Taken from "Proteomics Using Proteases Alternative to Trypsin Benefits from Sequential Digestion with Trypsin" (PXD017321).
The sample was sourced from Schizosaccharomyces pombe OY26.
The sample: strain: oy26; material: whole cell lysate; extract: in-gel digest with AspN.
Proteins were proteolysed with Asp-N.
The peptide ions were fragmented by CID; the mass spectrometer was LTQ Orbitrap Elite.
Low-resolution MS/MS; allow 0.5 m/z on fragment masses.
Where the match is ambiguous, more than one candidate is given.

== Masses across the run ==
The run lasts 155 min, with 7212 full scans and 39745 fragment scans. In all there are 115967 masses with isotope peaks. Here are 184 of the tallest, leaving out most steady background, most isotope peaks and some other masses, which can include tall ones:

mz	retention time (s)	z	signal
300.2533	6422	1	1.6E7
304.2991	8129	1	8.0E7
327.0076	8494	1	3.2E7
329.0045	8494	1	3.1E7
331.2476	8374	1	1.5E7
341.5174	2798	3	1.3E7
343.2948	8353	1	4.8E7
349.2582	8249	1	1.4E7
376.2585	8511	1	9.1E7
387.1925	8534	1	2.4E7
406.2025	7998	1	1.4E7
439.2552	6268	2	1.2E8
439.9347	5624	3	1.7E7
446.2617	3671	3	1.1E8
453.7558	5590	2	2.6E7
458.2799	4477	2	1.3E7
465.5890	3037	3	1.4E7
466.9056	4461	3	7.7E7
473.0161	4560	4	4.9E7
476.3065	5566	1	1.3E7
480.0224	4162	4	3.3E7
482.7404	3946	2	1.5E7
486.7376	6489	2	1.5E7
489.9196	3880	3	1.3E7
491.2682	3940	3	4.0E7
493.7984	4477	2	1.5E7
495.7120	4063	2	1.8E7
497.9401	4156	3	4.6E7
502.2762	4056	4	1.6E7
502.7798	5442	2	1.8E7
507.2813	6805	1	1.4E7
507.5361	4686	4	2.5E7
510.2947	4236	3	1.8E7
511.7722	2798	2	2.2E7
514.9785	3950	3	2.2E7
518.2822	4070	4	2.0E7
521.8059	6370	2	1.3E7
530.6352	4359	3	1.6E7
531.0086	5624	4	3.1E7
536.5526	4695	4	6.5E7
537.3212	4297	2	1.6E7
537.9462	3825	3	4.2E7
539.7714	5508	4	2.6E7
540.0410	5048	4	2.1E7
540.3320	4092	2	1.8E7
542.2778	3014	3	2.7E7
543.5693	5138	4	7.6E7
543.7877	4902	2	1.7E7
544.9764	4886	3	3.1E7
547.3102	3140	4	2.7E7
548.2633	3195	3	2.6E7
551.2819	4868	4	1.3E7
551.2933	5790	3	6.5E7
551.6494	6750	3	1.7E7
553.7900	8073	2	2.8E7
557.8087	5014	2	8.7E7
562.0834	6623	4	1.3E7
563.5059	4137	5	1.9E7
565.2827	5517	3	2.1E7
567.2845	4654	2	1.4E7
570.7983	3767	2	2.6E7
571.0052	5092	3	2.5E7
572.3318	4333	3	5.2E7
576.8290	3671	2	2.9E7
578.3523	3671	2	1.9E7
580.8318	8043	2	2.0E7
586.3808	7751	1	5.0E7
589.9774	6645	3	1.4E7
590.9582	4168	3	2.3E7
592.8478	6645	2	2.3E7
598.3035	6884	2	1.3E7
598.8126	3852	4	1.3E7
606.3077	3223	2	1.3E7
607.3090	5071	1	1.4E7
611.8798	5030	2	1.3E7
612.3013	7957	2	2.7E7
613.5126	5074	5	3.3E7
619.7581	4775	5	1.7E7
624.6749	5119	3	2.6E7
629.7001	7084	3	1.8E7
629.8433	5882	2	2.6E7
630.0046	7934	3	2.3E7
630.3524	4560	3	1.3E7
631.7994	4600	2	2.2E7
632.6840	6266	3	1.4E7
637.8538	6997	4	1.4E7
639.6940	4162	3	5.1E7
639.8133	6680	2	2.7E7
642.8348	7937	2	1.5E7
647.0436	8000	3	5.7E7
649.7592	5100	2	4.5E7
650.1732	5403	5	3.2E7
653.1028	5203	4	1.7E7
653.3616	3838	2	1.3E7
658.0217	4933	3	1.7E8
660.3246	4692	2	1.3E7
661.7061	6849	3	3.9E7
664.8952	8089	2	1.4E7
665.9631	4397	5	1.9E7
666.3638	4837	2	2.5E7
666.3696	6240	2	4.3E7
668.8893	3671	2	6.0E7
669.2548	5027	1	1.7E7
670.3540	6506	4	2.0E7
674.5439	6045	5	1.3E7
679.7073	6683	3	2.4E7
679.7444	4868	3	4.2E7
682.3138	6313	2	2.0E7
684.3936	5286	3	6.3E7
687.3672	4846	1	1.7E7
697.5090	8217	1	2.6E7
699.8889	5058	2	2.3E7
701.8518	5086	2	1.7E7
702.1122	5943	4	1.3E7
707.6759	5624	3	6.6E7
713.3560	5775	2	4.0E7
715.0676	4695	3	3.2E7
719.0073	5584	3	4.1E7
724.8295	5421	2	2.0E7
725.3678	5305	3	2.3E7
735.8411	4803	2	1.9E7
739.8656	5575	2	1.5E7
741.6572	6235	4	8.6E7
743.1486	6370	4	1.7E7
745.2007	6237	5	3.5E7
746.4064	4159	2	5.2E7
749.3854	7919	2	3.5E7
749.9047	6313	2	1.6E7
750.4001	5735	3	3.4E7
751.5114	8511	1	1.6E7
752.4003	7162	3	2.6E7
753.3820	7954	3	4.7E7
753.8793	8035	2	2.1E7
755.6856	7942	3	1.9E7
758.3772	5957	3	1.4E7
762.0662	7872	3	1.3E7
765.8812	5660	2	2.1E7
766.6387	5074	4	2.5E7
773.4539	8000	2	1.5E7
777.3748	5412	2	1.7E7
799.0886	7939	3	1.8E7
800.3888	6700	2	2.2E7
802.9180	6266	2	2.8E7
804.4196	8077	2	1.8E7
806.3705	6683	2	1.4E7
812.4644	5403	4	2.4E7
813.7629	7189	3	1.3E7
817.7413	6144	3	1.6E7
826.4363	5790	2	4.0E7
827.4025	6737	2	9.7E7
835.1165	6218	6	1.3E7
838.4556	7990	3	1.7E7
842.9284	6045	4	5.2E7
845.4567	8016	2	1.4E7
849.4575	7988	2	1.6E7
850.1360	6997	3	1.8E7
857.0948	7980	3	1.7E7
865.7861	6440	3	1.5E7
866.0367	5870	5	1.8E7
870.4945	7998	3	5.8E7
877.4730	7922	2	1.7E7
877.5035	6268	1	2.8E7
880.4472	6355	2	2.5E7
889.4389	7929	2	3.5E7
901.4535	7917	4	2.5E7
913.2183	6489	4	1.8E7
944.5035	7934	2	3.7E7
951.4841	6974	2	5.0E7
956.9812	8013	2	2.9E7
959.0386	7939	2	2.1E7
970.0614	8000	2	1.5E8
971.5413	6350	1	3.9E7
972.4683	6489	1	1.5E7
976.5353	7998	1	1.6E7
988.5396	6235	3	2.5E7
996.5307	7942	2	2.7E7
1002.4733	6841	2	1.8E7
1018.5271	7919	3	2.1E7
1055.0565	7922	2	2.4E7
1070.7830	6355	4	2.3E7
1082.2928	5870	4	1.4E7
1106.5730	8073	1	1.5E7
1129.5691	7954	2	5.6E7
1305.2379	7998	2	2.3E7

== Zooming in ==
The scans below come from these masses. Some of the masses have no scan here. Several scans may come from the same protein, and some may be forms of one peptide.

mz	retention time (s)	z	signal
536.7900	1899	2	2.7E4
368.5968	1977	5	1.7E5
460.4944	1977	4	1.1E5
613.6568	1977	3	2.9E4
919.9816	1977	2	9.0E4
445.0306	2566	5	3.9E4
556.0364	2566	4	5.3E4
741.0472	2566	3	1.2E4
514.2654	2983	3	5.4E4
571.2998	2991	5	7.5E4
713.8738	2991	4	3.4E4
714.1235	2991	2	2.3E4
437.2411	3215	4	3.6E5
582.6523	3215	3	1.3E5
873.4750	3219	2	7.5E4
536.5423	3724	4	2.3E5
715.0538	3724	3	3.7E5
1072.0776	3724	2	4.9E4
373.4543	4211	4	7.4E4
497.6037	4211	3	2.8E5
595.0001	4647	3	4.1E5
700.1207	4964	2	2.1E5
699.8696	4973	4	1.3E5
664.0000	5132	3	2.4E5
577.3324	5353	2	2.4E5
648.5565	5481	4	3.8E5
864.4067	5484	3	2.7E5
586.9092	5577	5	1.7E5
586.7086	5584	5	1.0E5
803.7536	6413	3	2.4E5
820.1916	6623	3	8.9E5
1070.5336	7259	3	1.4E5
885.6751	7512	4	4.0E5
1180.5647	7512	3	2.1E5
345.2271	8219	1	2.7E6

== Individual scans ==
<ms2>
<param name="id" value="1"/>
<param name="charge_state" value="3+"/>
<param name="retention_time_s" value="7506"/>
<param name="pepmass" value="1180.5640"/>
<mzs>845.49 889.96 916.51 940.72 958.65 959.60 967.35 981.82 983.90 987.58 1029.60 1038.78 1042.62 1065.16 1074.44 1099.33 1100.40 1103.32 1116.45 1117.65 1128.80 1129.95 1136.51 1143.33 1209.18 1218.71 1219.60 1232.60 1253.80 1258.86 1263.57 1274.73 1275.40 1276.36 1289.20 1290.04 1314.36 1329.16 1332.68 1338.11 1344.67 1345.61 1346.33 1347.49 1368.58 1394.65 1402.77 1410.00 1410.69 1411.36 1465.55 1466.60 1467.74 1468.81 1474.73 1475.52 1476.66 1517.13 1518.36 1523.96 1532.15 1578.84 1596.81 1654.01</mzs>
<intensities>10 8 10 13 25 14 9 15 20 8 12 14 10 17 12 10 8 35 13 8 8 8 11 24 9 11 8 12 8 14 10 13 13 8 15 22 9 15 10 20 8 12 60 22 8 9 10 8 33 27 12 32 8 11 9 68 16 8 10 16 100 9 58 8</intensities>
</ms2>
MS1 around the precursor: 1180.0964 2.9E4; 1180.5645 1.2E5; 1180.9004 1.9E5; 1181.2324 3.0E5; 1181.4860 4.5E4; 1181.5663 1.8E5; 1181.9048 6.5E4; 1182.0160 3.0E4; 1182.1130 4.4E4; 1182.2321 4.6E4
Sequence: DKVFRQAITSAGSGC(cam)QAALLAMHYLEELEDTD
Confidence: 0.90
Alternative assignments: nothing close
Assignments: 845.49 b7 | 958.65 b8 | 959.60 b8 13C | 981.82 b19^2 or y17^2 | 1042.62 b9-NH3 | 1128.80 b10-H2O | 1263.57 y10 | 1274.73 b12 | 1289.20 b24^2 | 1344.67 b13-NH3 | 1345.61 b25^2 | 1394.65 y11 | 1410.69 b26^2 | 1465.55 y12 | 1474.73 b27^2 | 1578.84 b15 or y13

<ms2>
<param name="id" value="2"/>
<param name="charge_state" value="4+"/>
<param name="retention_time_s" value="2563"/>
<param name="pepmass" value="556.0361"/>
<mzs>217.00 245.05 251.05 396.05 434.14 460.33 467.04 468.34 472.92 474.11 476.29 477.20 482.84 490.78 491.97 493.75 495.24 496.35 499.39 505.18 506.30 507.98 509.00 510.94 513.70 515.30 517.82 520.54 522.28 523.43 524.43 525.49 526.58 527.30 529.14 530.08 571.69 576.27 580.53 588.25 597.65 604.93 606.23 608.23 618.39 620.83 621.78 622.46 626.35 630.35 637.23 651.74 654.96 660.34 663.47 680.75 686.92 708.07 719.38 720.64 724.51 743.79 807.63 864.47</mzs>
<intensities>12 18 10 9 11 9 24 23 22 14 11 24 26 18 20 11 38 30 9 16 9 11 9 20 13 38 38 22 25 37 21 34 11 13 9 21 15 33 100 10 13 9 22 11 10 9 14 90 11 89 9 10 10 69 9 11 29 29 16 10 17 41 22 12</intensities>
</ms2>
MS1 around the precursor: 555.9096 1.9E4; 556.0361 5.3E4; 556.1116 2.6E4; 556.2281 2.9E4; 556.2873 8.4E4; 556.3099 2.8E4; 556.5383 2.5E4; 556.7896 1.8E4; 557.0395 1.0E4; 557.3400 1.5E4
Sequence: DEIHLKAGVVNTGSRTC(cam)RHA
Confidence: 0.99
Alternative assignments: nothing close
Assignments: 217.00 a2 | 245.05 b2 | 477.20 b4-H2O | 495.24 b4 | 576.27 y16^3 | 580.53 y10^2 | 608.23 b5 | 708.07 y13^2 | 719.38 b6-NH3 | 743.79 y14^2 | 807.63 y15^2 or b7 | 864.47 b8

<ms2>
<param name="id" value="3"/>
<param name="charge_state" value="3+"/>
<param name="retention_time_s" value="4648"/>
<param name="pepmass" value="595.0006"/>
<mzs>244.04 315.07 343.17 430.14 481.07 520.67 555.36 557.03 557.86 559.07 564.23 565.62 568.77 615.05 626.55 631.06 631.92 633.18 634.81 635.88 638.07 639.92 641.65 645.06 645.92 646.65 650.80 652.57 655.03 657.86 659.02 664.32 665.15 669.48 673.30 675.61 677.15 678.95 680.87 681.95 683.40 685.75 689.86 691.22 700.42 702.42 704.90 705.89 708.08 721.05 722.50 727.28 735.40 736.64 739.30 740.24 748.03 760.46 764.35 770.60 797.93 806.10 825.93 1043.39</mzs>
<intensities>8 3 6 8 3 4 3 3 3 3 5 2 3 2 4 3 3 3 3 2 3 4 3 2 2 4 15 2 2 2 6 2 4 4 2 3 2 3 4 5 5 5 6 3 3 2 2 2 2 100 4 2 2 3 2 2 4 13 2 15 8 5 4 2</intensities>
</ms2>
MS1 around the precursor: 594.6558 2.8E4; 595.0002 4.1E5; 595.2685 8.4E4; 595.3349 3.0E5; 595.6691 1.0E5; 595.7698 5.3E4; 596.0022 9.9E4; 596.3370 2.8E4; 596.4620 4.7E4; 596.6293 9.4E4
Sequence: DGAVPIYRNKPLAVVGGG
Confidence: 0.90
Alternative assignments: nothing close
Assignments: 244.04 b3 | 343.17 b4 | 669.48 y8 | 721.05 y14^2 | 770.60 y15^2

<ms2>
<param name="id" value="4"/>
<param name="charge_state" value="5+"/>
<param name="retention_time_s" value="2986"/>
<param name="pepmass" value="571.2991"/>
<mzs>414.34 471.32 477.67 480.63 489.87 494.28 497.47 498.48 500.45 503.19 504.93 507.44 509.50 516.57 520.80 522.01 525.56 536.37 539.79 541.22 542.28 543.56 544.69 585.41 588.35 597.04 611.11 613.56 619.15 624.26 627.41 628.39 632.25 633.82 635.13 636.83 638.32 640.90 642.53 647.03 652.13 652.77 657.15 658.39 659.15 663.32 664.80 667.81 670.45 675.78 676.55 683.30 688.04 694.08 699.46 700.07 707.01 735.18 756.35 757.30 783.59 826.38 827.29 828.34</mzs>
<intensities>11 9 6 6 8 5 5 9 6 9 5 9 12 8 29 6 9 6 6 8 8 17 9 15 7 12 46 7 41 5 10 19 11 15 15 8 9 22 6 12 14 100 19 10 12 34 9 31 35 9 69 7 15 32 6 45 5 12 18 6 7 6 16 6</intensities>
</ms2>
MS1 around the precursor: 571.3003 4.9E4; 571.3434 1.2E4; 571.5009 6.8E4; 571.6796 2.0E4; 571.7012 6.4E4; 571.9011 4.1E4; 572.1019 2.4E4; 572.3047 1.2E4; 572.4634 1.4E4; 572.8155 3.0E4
Sequence: DAVKAAAEAATTTPVTKKHQMPKHYAS
Confidence: 0.90
Alternative assignments: nothing close
Assignments: 414.34 b4 or b9^2 | 627.41 b7 | 652.77 y17^3 | 699.46 b15^2 | 756.35 b8 | 757.30 b8 13C | 827.29 b9 | 828.34 b9 13C

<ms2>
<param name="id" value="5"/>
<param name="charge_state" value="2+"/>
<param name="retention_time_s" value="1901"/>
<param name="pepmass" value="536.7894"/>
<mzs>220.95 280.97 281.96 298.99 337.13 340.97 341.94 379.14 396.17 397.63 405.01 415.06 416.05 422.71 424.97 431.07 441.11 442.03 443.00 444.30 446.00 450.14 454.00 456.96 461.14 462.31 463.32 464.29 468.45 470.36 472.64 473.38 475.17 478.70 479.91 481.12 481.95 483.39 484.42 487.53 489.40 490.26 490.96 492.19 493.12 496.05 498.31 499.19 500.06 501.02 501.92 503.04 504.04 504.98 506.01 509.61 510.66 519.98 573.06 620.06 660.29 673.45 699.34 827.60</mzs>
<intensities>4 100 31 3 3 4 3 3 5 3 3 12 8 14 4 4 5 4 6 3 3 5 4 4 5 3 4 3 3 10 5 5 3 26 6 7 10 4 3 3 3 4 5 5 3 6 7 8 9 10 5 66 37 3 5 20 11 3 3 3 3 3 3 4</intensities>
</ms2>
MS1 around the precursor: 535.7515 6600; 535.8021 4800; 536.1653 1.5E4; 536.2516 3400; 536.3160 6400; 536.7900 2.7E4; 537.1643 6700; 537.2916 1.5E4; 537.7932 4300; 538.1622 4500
Sequence: none found

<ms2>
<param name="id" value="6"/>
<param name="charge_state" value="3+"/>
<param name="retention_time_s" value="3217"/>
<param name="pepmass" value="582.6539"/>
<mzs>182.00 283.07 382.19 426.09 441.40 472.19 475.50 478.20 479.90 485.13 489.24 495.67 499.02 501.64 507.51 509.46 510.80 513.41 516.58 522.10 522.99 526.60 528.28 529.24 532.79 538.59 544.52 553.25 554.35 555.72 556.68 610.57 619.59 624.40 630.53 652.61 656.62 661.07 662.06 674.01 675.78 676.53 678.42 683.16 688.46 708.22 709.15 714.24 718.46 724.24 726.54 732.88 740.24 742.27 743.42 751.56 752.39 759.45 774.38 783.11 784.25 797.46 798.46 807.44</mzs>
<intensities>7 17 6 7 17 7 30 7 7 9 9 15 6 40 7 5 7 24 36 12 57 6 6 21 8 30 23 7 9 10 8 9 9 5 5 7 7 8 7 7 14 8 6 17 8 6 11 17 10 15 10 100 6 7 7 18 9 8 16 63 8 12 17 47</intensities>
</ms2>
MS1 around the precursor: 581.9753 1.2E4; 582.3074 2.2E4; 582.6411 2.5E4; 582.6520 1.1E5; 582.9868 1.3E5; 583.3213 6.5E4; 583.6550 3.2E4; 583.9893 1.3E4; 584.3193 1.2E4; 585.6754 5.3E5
Sequence: DEHSKAELKKALITY
Confidence: 0.99
Alternative assignments: nothing close
Assignments: 182.00 y1 | 283.07 y2 | 382.19 b3 | 475.50 y8^2 | 501.64 y13^3 | 509.46 y4 | 544.52 y14^3 | 610.57 b11-H2O^2 | 619.59 b11^2 | 675.78 b12^2 | 683.16 y12^2 | 732.88 b13^2 | 751.56 y13^2 | 783.11 b14^2 | 797.46 b7

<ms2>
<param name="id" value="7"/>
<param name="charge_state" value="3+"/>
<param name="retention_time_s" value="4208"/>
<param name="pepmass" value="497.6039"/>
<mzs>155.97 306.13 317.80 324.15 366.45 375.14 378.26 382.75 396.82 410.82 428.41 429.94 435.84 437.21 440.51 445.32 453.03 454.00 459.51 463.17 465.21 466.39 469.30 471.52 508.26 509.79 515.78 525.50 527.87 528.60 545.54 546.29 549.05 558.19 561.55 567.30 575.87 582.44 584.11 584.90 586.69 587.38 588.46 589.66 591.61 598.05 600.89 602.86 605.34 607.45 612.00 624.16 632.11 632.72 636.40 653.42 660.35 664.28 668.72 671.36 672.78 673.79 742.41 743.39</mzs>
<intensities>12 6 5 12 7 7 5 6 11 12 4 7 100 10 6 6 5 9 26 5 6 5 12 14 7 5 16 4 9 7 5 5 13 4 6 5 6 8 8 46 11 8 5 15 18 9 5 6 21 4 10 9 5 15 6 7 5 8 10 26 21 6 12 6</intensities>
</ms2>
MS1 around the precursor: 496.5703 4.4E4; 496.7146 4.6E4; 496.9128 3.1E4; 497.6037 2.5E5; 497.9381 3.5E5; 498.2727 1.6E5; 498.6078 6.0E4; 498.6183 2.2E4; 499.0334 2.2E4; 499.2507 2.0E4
Sequence: DAHLAKLASDSLLH
Confidence: 0.99
Alternative assignments: nothing close
Assignments: 155.97 y1 | 306.13 b3-H2O | 324.15 b3 | 410.82 b8^2 | 428.41 y8^2 | 435.84 y12^3 | 437.21 b4 | 459.51 y13^3 | 469.30 y4 | 508.26 b5 | 527.87 y10^2 | 612.00 b12^2 | 636.40 b6 | 668.72 b13^2 | 671.36 y6 | 742.41 y7 | 743.39 y7 13C

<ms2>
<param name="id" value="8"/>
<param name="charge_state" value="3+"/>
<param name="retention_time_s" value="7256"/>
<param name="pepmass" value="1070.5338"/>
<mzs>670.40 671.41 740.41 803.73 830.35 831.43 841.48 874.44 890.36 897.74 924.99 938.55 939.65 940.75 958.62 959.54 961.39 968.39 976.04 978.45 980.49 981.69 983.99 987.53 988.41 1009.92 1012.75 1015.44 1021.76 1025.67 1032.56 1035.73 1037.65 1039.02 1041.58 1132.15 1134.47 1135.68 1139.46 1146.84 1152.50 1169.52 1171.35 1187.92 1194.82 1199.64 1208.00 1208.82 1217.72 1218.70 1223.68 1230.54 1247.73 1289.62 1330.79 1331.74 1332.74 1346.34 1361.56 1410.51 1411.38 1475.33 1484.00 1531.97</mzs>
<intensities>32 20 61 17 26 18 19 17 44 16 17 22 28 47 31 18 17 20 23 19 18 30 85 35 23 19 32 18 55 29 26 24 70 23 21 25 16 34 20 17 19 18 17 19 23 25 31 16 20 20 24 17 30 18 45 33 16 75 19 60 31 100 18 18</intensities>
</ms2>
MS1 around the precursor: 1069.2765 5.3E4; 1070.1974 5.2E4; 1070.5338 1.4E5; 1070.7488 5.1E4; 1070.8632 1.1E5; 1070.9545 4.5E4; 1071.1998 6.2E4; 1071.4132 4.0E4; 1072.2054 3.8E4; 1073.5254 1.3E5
Sequence: DKVFRQAITSAGSGC(cam)QAALLAMHYLEELE at M+1
Confidence: 0.40
Alternative assignments: DKVFRQAITSAGSGC(cam)Q(deam)AALLAMHYLEELE (0.40); DKVFRQ(deam)AITSAGSGC(cam)QAALLAMHYLEELE (0.10)
Assignments under the best match: 897.74 b25^3 | 940.75 b26^3 | 958.62 b8 | 959.54 b8 13C | 968.39 y17^2 | 981.69 b19^2 | 1041.58 b9-H2O | 1134.47 y9 | 1139.46 b22^2 | 1199.64 b11-H2O | 1208.00 b23^2 | 1217.72 b11 | 1247.73 y10 | 1289.62 b24^2 | 1361.56 b13 | 1410.51 b26^2

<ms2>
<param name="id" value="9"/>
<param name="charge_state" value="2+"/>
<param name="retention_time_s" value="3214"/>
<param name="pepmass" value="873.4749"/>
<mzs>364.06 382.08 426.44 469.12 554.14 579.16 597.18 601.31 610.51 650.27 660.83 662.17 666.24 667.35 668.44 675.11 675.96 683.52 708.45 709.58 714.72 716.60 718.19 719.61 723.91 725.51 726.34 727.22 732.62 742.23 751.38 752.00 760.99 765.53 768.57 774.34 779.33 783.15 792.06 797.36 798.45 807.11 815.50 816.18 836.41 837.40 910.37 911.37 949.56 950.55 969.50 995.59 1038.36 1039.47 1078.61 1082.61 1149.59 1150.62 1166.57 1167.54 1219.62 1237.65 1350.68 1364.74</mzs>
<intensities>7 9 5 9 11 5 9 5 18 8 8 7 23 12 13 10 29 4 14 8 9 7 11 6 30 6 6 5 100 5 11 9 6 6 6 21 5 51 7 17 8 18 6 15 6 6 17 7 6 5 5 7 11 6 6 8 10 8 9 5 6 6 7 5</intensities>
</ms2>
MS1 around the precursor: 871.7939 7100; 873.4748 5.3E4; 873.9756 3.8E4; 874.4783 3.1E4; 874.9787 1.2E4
The same neutral mass as scan 6, at another charge and at about the same time. Shared peaks include scan 6's b3, b7, b12^2, b13^2, b14^2 and y13^2.
Sequence: DEHSKAELKKALITY
Confidence: 0.99
Alternative assignments: nothing close
Assignments: 364.06 b3-H2O | 382.08 b3 | 469.12 b4 | 579.16 b5-H2O | 597.18 b5 | 650.27 b6-H2O | 668.44 b6 | 675.96 b12^2 | 708.45 y6 | 709.58 y6 13C | 732.62 b13^2 | 751.38 y13^2 | 779.33 b7-H2O | 783.15 b14^2 | 797.36 b7 | 798.45 b7 13C | 807.11 y14-H2O^2 | 816.18 y14^2 | 836.41 y7 | 910.37 b8 | 911.37 b8 13C | 949.56 y8 | 1038.36 b9 | 1039.47 b9 13C | 1078.61 y9 | 1149.59 y10 | 1150.62 y10 13C | 1166.57 b10 | 1167.54 b10 13C | 1219.62 b11-H2O | 1237.65 b11 | 1350.68 b12 | 1364.74 y12

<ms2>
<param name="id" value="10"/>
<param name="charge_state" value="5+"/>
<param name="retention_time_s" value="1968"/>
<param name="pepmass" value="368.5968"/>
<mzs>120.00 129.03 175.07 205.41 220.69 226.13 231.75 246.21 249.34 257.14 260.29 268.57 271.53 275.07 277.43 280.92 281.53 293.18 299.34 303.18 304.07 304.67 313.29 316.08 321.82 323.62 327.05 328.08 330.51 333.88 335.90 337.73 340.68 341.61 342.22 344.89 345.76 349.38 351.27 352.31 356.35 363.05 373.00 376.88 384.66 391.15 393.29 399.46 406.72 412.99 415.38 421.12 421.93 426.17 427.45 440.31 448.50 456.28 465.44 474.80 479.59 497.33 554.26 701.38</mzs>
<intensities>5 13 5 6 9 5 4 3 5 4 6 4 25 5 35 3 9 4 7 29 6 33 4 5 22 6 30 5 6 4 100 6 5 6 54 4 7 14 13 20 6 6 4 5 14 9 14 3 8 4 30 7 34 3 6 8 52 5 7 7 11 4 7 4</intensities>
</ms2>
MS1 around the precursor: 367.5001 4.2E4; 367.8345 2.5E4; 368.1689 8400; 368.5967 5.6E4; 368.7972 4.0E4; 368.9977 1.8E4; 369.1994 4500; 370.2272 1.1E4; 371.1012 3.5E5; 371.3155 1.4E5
Sequence: DPRRMEPKKFGGHGAR
Confidence: 0.99
Alternative assignments: nothing close
Assignments: 120.00 imm F | 175.07 y1 | 220.69 y4^2 | 246.21 y2 | 277.43 y8^3 | 303.18 y3 | 351.27 b3-H2O or y7^2 | 352.31 y10^3 or b3-NH3 | 393.29 b6^2 | 415.38 y8^2 | 440.31 y4 | 448.50 b11^3 | 479.59 y9^2 | 554.26 y6 | 701.38 y7

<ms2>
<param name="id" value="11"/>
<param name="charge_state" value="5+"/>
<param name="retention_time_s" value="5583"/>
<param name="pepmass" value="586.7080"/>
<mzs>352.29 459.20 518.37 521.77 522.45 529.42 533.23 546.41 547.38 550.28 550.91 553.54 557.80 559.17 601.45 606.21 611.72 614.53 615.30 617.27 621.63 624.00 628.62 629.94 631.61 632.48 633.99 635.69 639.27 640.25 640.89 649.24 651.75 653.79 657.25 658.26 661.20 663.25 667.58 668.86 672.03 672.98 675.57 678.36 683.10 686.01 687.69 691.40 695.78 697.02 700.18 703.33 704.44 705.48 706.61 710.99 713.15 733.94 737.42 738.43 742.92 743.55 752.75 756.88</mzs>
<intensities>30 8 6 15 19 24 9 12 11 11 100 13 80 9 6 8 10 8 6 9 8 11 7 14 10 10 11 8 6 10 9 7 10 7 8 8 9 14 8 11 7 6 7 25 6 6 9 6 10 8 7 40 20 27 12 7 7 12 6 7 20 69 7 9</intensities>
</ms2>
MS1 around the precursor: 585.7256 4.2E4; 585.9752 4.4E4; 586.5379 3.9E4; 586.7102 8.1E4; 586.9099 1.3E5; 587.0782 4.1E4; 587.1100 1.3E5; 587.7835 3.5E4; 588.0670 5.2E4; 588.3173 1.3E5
Sequence: DGWEKRGIDVGRLC(cam)KFPVLPFTTTH
Confidence: 0.90
Alternative assignments: nothing close
Assignments: 352.29 y6^2 | 459.20 y4 | 529.42 b9^2 | 606.21 y5 | 703.33 y6 | 704.44 y6 13C | 743.55 b19^3

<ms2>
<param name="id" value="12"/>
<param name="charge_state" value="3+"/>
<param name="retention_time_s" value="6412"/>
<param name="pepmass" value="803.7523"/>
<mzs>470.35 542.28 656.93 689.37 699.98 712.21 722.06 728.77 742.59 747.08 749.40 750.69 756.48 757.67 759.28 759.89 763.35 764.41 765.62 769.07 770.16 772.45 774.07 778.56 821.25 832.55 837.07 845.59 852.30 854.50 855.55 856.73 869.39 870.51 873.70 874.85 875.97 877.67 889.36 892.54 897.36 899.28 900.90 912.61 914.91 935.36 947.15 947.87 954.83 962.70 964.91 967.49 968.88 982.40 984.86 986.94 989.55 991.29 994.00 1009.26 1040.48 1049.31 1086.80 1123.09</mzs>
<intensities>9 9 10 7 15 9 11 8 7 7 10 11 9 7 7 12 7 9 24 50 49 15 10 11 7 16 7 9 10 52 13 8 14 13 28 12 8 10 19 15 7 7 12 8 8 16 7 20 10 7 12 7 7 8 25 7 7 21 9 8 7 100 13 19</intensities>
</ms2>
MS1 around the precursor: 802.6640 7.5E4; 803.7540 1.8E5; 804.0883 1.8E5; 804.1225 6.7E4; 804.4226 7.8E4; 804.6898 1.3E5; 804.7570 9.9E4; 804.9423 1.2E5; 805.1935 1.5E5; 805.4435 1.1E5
Sequence: DRVVKNVQAPATYIPTDVEFF
Confidence: 0.90
Alternative assignments: nothing close
Assignments: 470.35 b4 or b8^2 | 722.06 b13^2 | 765.62 y20^3 | 778.56 b14^2 | 854.50 y7 | 855.55 y7 13C | 877.67 b16^2 | 935.36 b17^2 | 967.49 y8 | 984.86 b18^2 | 1049.31 b19^2

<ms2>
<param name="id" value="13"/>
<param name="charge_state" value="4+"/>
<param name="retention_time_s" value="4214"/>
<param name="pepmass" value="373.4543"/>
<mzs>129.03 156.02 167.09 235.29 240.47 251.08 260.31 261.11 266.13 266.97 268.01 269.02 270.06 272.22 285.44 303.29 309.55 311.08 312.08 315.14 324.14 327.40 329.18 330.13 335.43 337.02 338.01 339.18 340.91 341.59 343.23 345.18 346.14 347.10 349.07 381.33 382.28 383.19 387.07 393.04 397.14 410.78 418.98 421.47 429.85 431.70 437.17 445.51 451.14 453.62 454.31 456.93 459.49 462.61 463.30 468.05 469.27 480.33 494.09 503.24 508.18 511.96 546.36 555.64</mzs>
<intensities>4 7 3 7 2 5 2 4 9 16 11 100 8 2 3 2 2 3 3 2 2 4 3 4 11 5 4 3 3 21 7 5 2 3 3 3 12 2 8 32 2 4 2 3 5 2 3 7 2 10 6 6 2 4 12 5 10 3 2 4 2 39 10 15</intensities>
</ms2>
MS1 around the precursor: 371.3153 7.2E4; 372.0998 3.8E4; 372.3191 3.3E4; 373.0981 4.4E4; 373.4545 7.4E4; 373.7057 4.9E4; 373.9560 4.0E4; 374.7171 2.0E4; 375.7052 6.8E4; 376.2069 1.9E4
The same neutral mass as scan 7, at another charge and at about the same time. Recurring here: that scan's b3, b4, b5, y1 and y4.
Sequence: DAHLAKLASDSLLH
Confidence: 0.99
Alternative assignments: nothing close
Assignments: 156.02 y1 | 269.02 y2 | 324.14 b3 | 341.59 b10^3 | 382.28 y3 | 383.19 y3 13C | 437.17 b4 | 469.27 y4 | 508.18 b5 | 511.96 b10^2 | 546.36 b11-H2O^2 | 555.64 b11^2

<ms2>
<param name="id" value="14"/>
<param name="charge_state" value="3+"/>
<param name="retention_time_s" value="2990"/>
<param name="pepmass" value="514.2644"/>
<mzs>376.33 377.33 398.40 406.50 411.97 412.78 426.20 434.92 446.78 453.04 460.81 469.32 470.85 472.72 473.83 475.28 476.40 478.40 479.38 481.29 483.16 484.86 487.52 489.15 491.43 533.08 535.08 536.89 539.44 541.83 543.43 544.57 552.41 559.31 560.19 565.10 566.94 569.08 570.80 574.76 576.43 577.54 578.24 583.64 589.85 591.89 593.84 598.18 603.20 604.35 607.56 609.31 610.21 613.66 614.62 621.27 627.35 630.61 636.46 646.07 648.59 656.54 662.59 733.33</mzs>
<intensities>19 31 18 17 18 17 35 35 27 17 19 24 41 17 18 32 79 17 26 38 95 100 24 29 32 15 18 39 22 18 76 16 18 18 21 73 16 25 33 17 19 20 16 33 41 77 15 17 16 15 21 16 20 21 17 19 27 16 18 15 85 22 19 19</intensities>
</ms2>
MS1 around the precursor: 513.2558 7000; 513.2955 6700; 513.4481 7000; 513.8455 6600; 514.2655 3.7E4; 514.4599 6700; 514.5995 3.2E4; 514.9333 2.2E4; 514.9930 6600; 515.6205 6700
Sequence: unassigned

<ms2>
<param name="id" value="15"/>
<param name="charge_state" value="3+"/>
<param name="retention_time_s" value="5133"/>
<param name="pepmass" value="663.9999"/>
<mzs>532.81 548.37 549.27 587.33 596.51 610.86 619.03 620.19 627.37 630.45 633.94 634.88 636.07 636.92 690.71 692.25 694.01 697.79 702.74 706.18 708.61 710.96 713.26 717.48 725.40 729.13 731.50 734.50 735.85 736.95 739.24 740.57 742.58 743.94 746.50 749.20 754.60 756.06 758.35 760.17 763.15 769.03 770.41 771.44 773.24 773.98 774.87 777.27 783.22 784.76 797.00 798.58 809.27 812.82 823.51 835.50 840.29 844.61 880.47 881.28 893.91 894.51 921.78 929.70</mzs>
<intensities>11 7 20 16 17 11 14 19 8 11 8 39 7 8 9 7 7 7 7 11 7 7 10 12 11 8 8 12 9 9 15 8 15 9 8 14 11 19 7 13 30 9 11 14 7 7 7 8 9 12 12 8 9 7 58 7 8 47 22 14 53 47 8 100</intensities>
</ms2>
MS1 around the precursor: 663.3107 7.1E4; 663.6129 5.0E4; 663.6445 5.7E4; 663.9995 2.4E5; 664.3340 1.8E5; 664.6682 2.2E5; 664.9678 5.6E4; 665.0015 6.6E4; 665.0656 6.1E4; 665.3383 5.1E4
Sequence: DLHQKPAALVFGSC(cam)YVAN
Confidence: 0.99
Alternative assignments: nothing close
Assignments: 610.86 b11^2 | 713.26 y6 | 749.20 y14^2 | 763.15 b14^2 | 770.41 y7 | 844.61 b15^2 | 893.91 b16^2 | 929.70 b17^2

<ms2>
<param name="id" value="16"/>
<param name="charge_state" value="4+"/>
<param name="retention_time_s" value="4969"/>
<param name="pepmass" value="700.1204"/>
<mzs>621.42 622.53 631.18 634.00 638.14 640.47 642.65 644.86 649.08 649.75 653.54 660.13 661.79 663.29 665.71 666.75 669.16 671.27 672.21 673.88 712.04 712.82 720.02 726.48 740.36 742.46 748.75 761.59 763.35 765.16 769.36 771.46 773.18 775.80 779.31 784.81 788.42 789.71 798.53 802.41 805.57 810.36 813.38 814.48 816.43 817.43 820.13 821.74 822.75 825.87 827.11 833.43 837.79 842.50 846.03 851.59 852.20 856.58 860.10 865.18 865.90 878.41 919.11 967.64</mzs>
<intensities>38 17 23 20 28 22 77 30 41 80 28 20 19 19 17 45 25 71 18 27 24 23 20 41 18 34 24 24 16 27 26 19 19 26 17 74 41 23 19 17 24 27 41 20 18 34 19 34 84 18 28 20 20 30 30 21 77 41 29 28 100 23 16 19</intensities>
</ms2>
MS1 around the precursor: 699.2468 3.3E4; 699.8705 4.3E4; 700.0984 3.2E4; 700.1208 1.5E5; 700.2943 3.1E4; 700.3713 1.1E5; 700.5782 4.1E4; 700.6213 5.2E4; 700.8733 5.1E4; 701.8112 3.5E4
Sequence: DKSYRYFNNINRLAKEYPLAHLA at M+1
Confidence: 0.98
Alternative assignments: nothing close
Assignments: 621.42 y6 | 622.53 y6 13C | 748.75 y13^2 | 813.38 b6 | 814.48 b6 13C | 919.11 y16^2

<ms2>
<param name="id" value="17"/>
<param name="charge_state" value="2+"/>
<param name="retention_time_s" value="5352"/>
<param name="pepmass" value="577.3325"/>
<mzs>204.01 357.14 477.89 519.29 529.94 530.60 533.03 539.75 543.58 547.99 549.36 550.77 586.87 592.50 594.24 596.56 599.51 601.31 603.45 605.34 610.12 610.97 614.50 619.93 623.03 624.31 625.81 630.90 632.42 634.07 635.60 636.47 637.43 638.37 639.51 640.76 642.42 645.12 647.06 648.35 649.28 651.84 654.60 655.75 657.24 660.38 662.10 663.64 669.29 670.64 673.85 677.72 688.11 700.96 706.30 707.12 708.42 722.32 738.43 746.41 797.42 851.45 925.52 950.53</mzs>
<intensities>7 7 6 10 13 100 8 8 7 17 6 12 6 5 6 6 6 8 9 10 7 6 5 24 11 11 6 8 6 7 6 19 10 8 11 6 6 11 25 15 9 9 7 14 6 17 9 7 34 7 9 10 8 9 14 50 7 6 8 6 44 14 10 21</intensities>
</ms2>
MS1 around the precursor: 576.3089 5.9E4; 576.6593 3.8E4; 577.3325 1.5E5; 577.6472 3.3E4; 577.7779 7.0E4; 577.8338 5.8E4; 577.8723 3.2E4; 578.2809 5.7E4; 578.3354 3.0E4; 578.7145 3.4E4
Sequence: DLKPGNLLVNA
Confidence: 0.90
Alternative assignments: nothing close
Assignments: 204.01 y2 | 357.14 b3 | 738.43 b7 | 797.42 y8 | 851.45 b8 | 925.52 y9 | 950.53 b9

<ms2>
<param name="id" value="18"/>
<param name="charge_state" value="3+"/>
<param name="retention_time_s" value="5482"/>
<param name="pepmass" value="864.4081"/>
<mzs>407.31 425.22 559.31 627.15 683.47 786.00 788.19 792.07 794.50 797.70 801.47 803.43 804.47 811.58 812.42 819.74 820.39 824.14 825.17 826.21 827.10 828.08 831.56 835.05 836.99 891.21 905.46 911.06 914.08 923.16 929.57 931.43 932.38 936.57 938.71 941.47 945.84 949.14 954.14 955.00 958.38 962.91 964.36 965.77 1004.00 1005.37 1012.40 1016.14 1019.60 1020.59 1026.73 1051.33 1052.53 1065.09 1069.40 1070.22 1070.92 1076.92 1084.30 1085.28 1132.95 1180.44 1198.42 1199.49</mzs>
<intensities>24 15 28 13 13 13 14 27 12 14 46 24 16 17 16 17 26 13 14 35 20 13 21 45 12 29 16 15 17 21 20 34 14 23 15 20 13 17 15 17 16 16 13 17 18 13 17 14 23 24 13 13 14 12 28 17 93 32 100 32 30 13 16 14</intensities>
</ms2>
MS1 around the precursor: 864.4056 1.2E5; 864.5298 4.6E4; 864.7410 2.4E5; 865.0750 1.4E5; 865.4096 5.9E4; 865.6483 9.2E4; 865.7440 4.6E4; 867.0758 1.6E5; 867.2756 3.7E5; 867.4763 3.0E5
Sequence: DLSSRPFKYWLEGAEEEEPHTA
Confidence: 0.99
Alternative assignments: nothing close
Assignments: 425.22 y4 | 559.31 b5 | 683.47 y6 | 801.47 b20^3 | 803.43 b7 | 826.21 b14^2 or y21^3 | 835.05 b21^3 | 931.43 b8 | 932.38 b8 13C | 941.47 y8 | 955.00 b16^2 | 1012.40 y9 | 1019.60 b17^2 | 1069.40 y10 | 1070.22 y10 13C | 1084.30 b18^2 | 1198.42 y11 | 1199.49 y11 13C

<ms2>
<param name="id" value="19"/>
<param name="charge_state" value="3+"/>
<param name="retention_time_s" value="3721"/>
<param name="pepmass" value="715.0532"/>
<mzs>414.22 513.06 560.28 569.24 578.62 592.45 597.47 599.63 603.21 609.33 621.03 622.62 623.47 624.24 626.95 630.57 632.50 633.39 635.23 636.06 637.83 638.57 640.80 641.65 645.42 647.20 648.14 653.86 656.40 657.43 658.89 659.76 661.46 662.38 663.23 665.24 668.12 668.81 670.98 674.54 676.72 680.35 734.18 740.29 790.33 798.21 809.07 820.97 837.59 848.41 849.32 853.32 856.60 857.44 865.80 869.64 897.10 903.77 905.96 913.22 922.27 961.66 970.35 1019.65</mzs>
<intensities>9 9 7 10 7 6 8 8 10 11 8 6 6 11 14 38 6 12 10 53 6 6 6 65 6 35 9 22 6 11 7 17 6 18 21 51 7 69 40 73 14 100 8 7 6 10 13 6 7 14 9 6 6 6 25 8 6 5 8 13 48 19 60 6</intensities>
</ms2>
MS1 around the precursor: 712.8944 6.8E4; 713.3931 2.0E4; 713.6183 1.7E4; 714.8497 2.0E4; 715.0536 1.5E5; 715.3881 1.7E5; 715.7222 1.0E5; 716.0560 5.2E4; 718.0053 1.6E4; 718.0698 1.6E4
Sequence: DGKLLNNLRIKNTNTNEVS
Confidence: 0.99
Alternative assignments: nothing close
Assignments: 414.22 b4 | 513.06 b9^2 | 569.24 b10^2 | 624.24 b6-NH3 or b11-H2O^2 | 633.39 b11^2 | 638.57 y11^2 | 647.20 b17^3 | 663.23 y6 | 680.35 b18^3 | 798.21 b14^2 | 809.07 y14^2 | 848.41 b15^2 | 865.80 y15^2 | 922.27 y16^2 | 970.35 b17^2 | 1019.65 b18^2

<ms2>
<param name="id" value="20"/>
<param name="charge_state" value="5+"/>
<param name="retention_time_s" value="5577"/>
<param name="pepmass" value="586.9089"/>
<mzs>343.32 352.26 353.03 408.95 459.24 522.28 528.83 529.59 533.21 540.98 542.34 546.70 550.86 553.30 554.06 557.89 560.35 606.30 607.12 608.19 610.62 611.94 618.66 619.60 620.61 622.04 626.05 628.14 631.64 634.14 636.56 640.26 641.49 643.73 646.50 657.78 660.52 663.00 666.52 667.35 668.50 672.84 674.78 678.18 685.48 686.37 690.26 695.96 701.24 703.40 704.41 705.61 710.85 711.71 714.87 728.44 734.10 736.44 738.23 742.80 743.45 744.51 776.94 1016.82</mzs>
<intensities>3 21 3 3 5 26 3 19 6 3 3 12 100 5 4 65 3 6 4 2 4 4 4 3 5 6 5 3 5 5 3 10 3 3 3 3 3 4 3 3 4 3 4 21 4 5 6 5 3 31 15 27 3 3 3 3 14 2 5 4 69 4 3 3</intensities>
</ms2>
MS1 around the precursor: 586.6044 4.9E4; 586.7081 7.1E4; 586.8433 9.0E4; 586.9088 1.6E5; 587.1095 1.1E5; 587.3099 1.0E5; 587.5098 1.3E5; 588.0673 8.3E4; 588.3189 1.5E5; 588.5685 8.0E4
Sequence: DGWEKRGIDVGRLC(cam)KFPVLPFTTTH at M+1
Confidence: 0.90
Alternative assignments: nothing close
Assignments: 352.26 y6^2 | 459.24 y4 | 529.59 b9^2 | 606.30 y5 | 640.26 b16^3 | 703.40 y6 | 704.41 y6 13C | 705.61 b18^3 | 743.45 b19^3

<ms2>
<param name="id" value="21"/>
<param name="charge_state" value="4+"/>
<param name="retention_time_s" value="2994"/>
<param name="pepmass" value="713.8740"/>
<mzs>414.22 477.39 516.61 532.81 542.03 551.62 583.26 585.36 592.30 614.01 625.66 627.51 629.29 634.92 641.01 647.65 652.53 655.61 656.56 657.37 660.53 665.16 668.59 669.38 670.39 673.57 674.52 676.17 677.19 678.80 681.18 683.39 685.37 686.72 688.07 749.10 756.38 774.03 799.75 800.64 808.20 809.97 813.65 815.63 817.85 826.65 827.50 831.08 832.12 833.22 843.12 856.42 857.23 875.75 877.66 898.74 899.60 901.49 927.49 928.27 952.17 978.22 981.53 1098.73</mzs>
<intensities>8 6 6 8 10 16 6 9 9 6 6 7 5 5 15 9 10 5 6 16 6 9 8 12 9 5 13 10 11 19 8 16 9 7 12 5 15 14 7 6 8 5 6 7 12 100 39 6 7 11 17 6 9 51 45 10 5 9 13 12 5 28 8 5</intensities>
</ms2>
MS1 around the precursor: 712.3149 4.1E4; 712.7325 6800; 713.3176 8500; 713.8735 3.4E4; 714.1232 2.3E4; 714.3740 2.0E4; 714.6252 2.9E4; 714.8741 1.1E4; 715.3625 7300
The same neutral mass as scan 4, at another charge and at about the same time. Shared peaks include scan 4's b7, b8 and y17^3.
Sequence: DAVKAAAEAATTTPVTKKHQMPKHYAS
Confidence: 0.90
Alternative assignments: nothing close
Assignments: 414.22 b4 | 477.39 y4 | 551.62 y14^3 | 592.30 b13-H2O^2 | 614.01 y10^2 | 627.51 b7 | 641.01 b14-H2O^2 | 652.53 y17^3 | 676.17 y18^3 | 685.37 y6-NH3 | 756.38 b8 | 826.65 y14^2 | 927.49 y16^2 | 978.22 y17^2 | 981.53 b11-H2O | 1098.73 y9

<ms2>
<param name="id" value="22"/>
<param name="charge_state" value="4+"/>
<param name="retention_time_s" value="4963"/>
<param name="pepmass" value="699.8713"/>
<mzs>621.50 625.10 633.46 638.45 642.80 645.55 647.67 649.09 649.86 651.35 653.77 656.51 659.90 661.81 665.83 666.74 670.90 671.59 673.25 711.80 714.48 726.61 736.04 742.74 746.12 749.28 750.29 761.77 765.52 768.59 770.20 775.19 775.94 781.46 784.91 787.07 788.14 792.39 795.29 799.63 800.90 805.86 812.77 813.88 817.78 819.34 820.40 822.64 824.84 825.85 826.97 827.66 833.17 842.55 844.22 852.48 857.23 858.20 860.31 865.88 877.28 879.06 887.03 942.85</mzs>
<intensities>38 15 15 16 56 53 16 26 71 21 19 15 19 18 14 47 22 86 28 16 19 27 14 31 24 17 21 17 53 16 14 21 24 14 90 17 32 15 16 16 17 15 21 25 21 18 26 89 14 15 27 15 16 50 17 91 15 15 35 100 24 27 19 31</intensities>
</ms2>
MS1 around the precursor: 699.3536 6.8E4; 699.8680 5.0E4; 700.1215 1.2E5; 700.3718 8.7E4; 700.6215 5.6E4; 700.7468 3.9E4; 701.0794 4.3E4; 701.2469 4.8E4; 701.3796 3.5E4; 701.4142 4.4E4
Sequence: DKSYRYFNNINRLAKEYPLAHLA
Confidence: 0.99
Alternative assignments: nothing close
Assignments: 621.50 y6 | 784.91 y7 | 942.85 b15^2

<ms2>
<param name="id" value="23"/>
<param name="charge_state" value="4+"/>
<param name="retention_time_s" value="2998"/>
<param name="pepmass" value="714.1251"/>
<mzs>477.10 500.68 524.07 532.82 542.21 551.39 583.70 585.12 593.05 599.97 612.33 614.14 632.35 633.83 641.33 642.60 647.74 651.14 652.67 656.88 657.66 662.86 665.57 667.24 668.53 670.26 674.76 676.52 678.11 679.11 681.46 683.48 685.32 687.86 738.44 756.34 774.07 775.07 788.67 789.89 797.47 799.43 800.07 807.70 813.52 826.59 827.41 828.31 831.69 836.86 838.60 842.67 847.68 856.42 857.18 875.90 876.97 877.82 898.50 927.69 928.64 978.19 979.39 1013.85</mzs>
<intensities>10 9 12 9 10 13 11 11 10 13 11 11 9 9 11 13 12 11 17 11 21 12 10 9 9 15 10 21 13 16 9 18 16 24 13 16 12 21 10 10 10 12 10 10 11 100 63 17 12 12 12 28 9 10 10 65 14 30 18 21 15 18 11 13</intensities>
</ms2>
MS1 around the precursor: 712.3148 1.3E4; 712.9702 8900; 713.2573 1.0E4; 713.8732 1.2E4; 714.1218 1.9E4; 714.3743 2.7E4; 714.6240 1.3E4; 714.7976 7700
Sequence: DAVKAAAEAATTTPVTKKHQMPKHYAS at M+1
Confidence: 0.99
Alternative assignments: nothing close
Assignments: 477.10 y4 | 756.34 b8 | 826.59 y14^2 | 877.82 b18^2 | 898.50 b10 | 927.69 y16^2 | 978.19 y17^2

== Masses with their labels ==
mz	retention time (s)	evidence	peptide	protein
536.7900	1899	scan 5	unassigned	-
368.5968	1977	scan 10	DPRRMEPKKFGGHGAR	rps1601
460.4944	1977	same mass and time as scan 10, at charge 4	DPRRMEPKKFGGHGAR	rps1601
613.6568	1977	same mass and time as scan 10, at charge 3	DPRRMEPKKFGGHGAR	rps1601
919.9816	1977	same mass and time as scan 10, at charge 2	DPRRMEPKKFGGHGAR	rps1601
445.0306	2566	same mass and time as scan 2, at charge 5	DEIHLKAGVVNTGSRTC(cam)RHA	hem1
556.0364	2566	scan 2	DEIHLKAGVVNTGSRTC(cam)RHA	hem1
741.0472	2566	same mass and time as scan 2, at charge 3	DEIHLKAGVVNTGSRTC(cam)RHA	hem1
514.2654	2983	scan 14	unassigned	-
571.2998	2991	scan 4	DAVKAAAEAATTTPVTKKHQMPKHYAS	hem1
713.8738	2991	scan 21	DAVKAAAEAATTTPVTKKHQMPKHYAS	hem1
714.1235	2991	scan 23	DAVKAAAEAATTTPVTKKHQMPKHYAS at M+1	hem1
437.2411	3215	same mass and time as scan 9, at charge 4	DEHSKAELKKALITY	rps1601
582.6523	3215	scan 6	DEHSKAELKKALITY	rps1601
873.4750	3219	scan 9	DEHSKAELKKALITY	rps1601
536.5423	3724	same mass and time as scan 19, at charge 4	DGKLLNNLRIKNTNTNEVS	trr1
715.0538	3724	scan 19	DGKLLNNLRIKNTNTNEVS	trr1
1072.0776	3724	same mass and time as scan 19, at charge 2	DGKLLNNLRIKNTNTNEVS	trr1
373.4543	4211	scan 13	DAHLAKLASDSLLH	hem1
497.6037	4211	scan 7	DAHLAKLASDSLLH	hem1
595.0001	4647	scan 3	DGAVPIYRNKPLAVVGGG	trr1
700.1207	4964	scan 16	DKSYRYFNNINRLAKEYPLAHLA at M+1	hem1
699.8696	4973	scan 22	DKSYRYFNNINRLAKEYPLAHLA	hem1
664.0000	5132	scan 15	DLHQKPAALVFGSC(cam)YVAN	hem1
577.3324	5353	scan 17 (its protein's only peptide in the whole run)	DLKPGNLLVNA	spm1 (rests on one peptide)
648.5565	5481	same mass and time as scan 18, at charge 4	DLSSRPFKYWLEGAEEEEPHTA	trr1
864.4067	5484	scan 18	DLSSRPFKYWLEGAEEEEPHTA	trr1
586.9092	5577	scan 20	DGWEKRGIDVGRLC(cam)KFPVLPFTTTH at M+1	hem1
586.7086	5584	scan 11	DGWEKRGIDVGRLC(cam)KFPVLPFTTTH	hem1
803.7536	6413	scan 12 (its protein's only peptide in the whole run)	DRVVKNVQAPATYIPTDVEFF	ppb1 (rests on one peptide)
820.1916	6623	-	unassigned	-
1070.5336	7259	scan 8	DKVFRQAITSAGSGC(cam)QAALLAMHYLEELE at M+1 (uncertain)	trr1
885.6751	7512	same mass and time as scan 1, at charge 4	DKVFRQAITSAGSGC(cam)QAALLAMHYLEELEDTD	trr1
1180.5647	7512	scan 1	DKVFRQAITSAGSGC(cam)QAALLAMHYLEELEDTD	trr1
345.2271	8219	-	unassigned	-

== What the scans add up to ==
- Scans 1, 3, 8, 18 and 19: 5 peptides of Thioredoxin reductase (trr1, Q92375). These scans cover residues 91-112, 146-163, 219-237 and 291-322 of its 322 residues.
- Scans 2, 4, 7, 11, 13, 15, 16, 20, 21, 22 and 23: 6 peptides of 5-aminolevulinate synthase, mitochondrial (hem1, O14092). These scans cover residues 73-119, 148-170, 230-247, 466-479 and 534-558 of its 558 residues.
- Scans 6, 9 and 10: 2 peptides of Small ribosomal subunit protein uS9A (rps1601, P0CT64). These scans cover residues 95-109 and 117-132 of its 140 residues.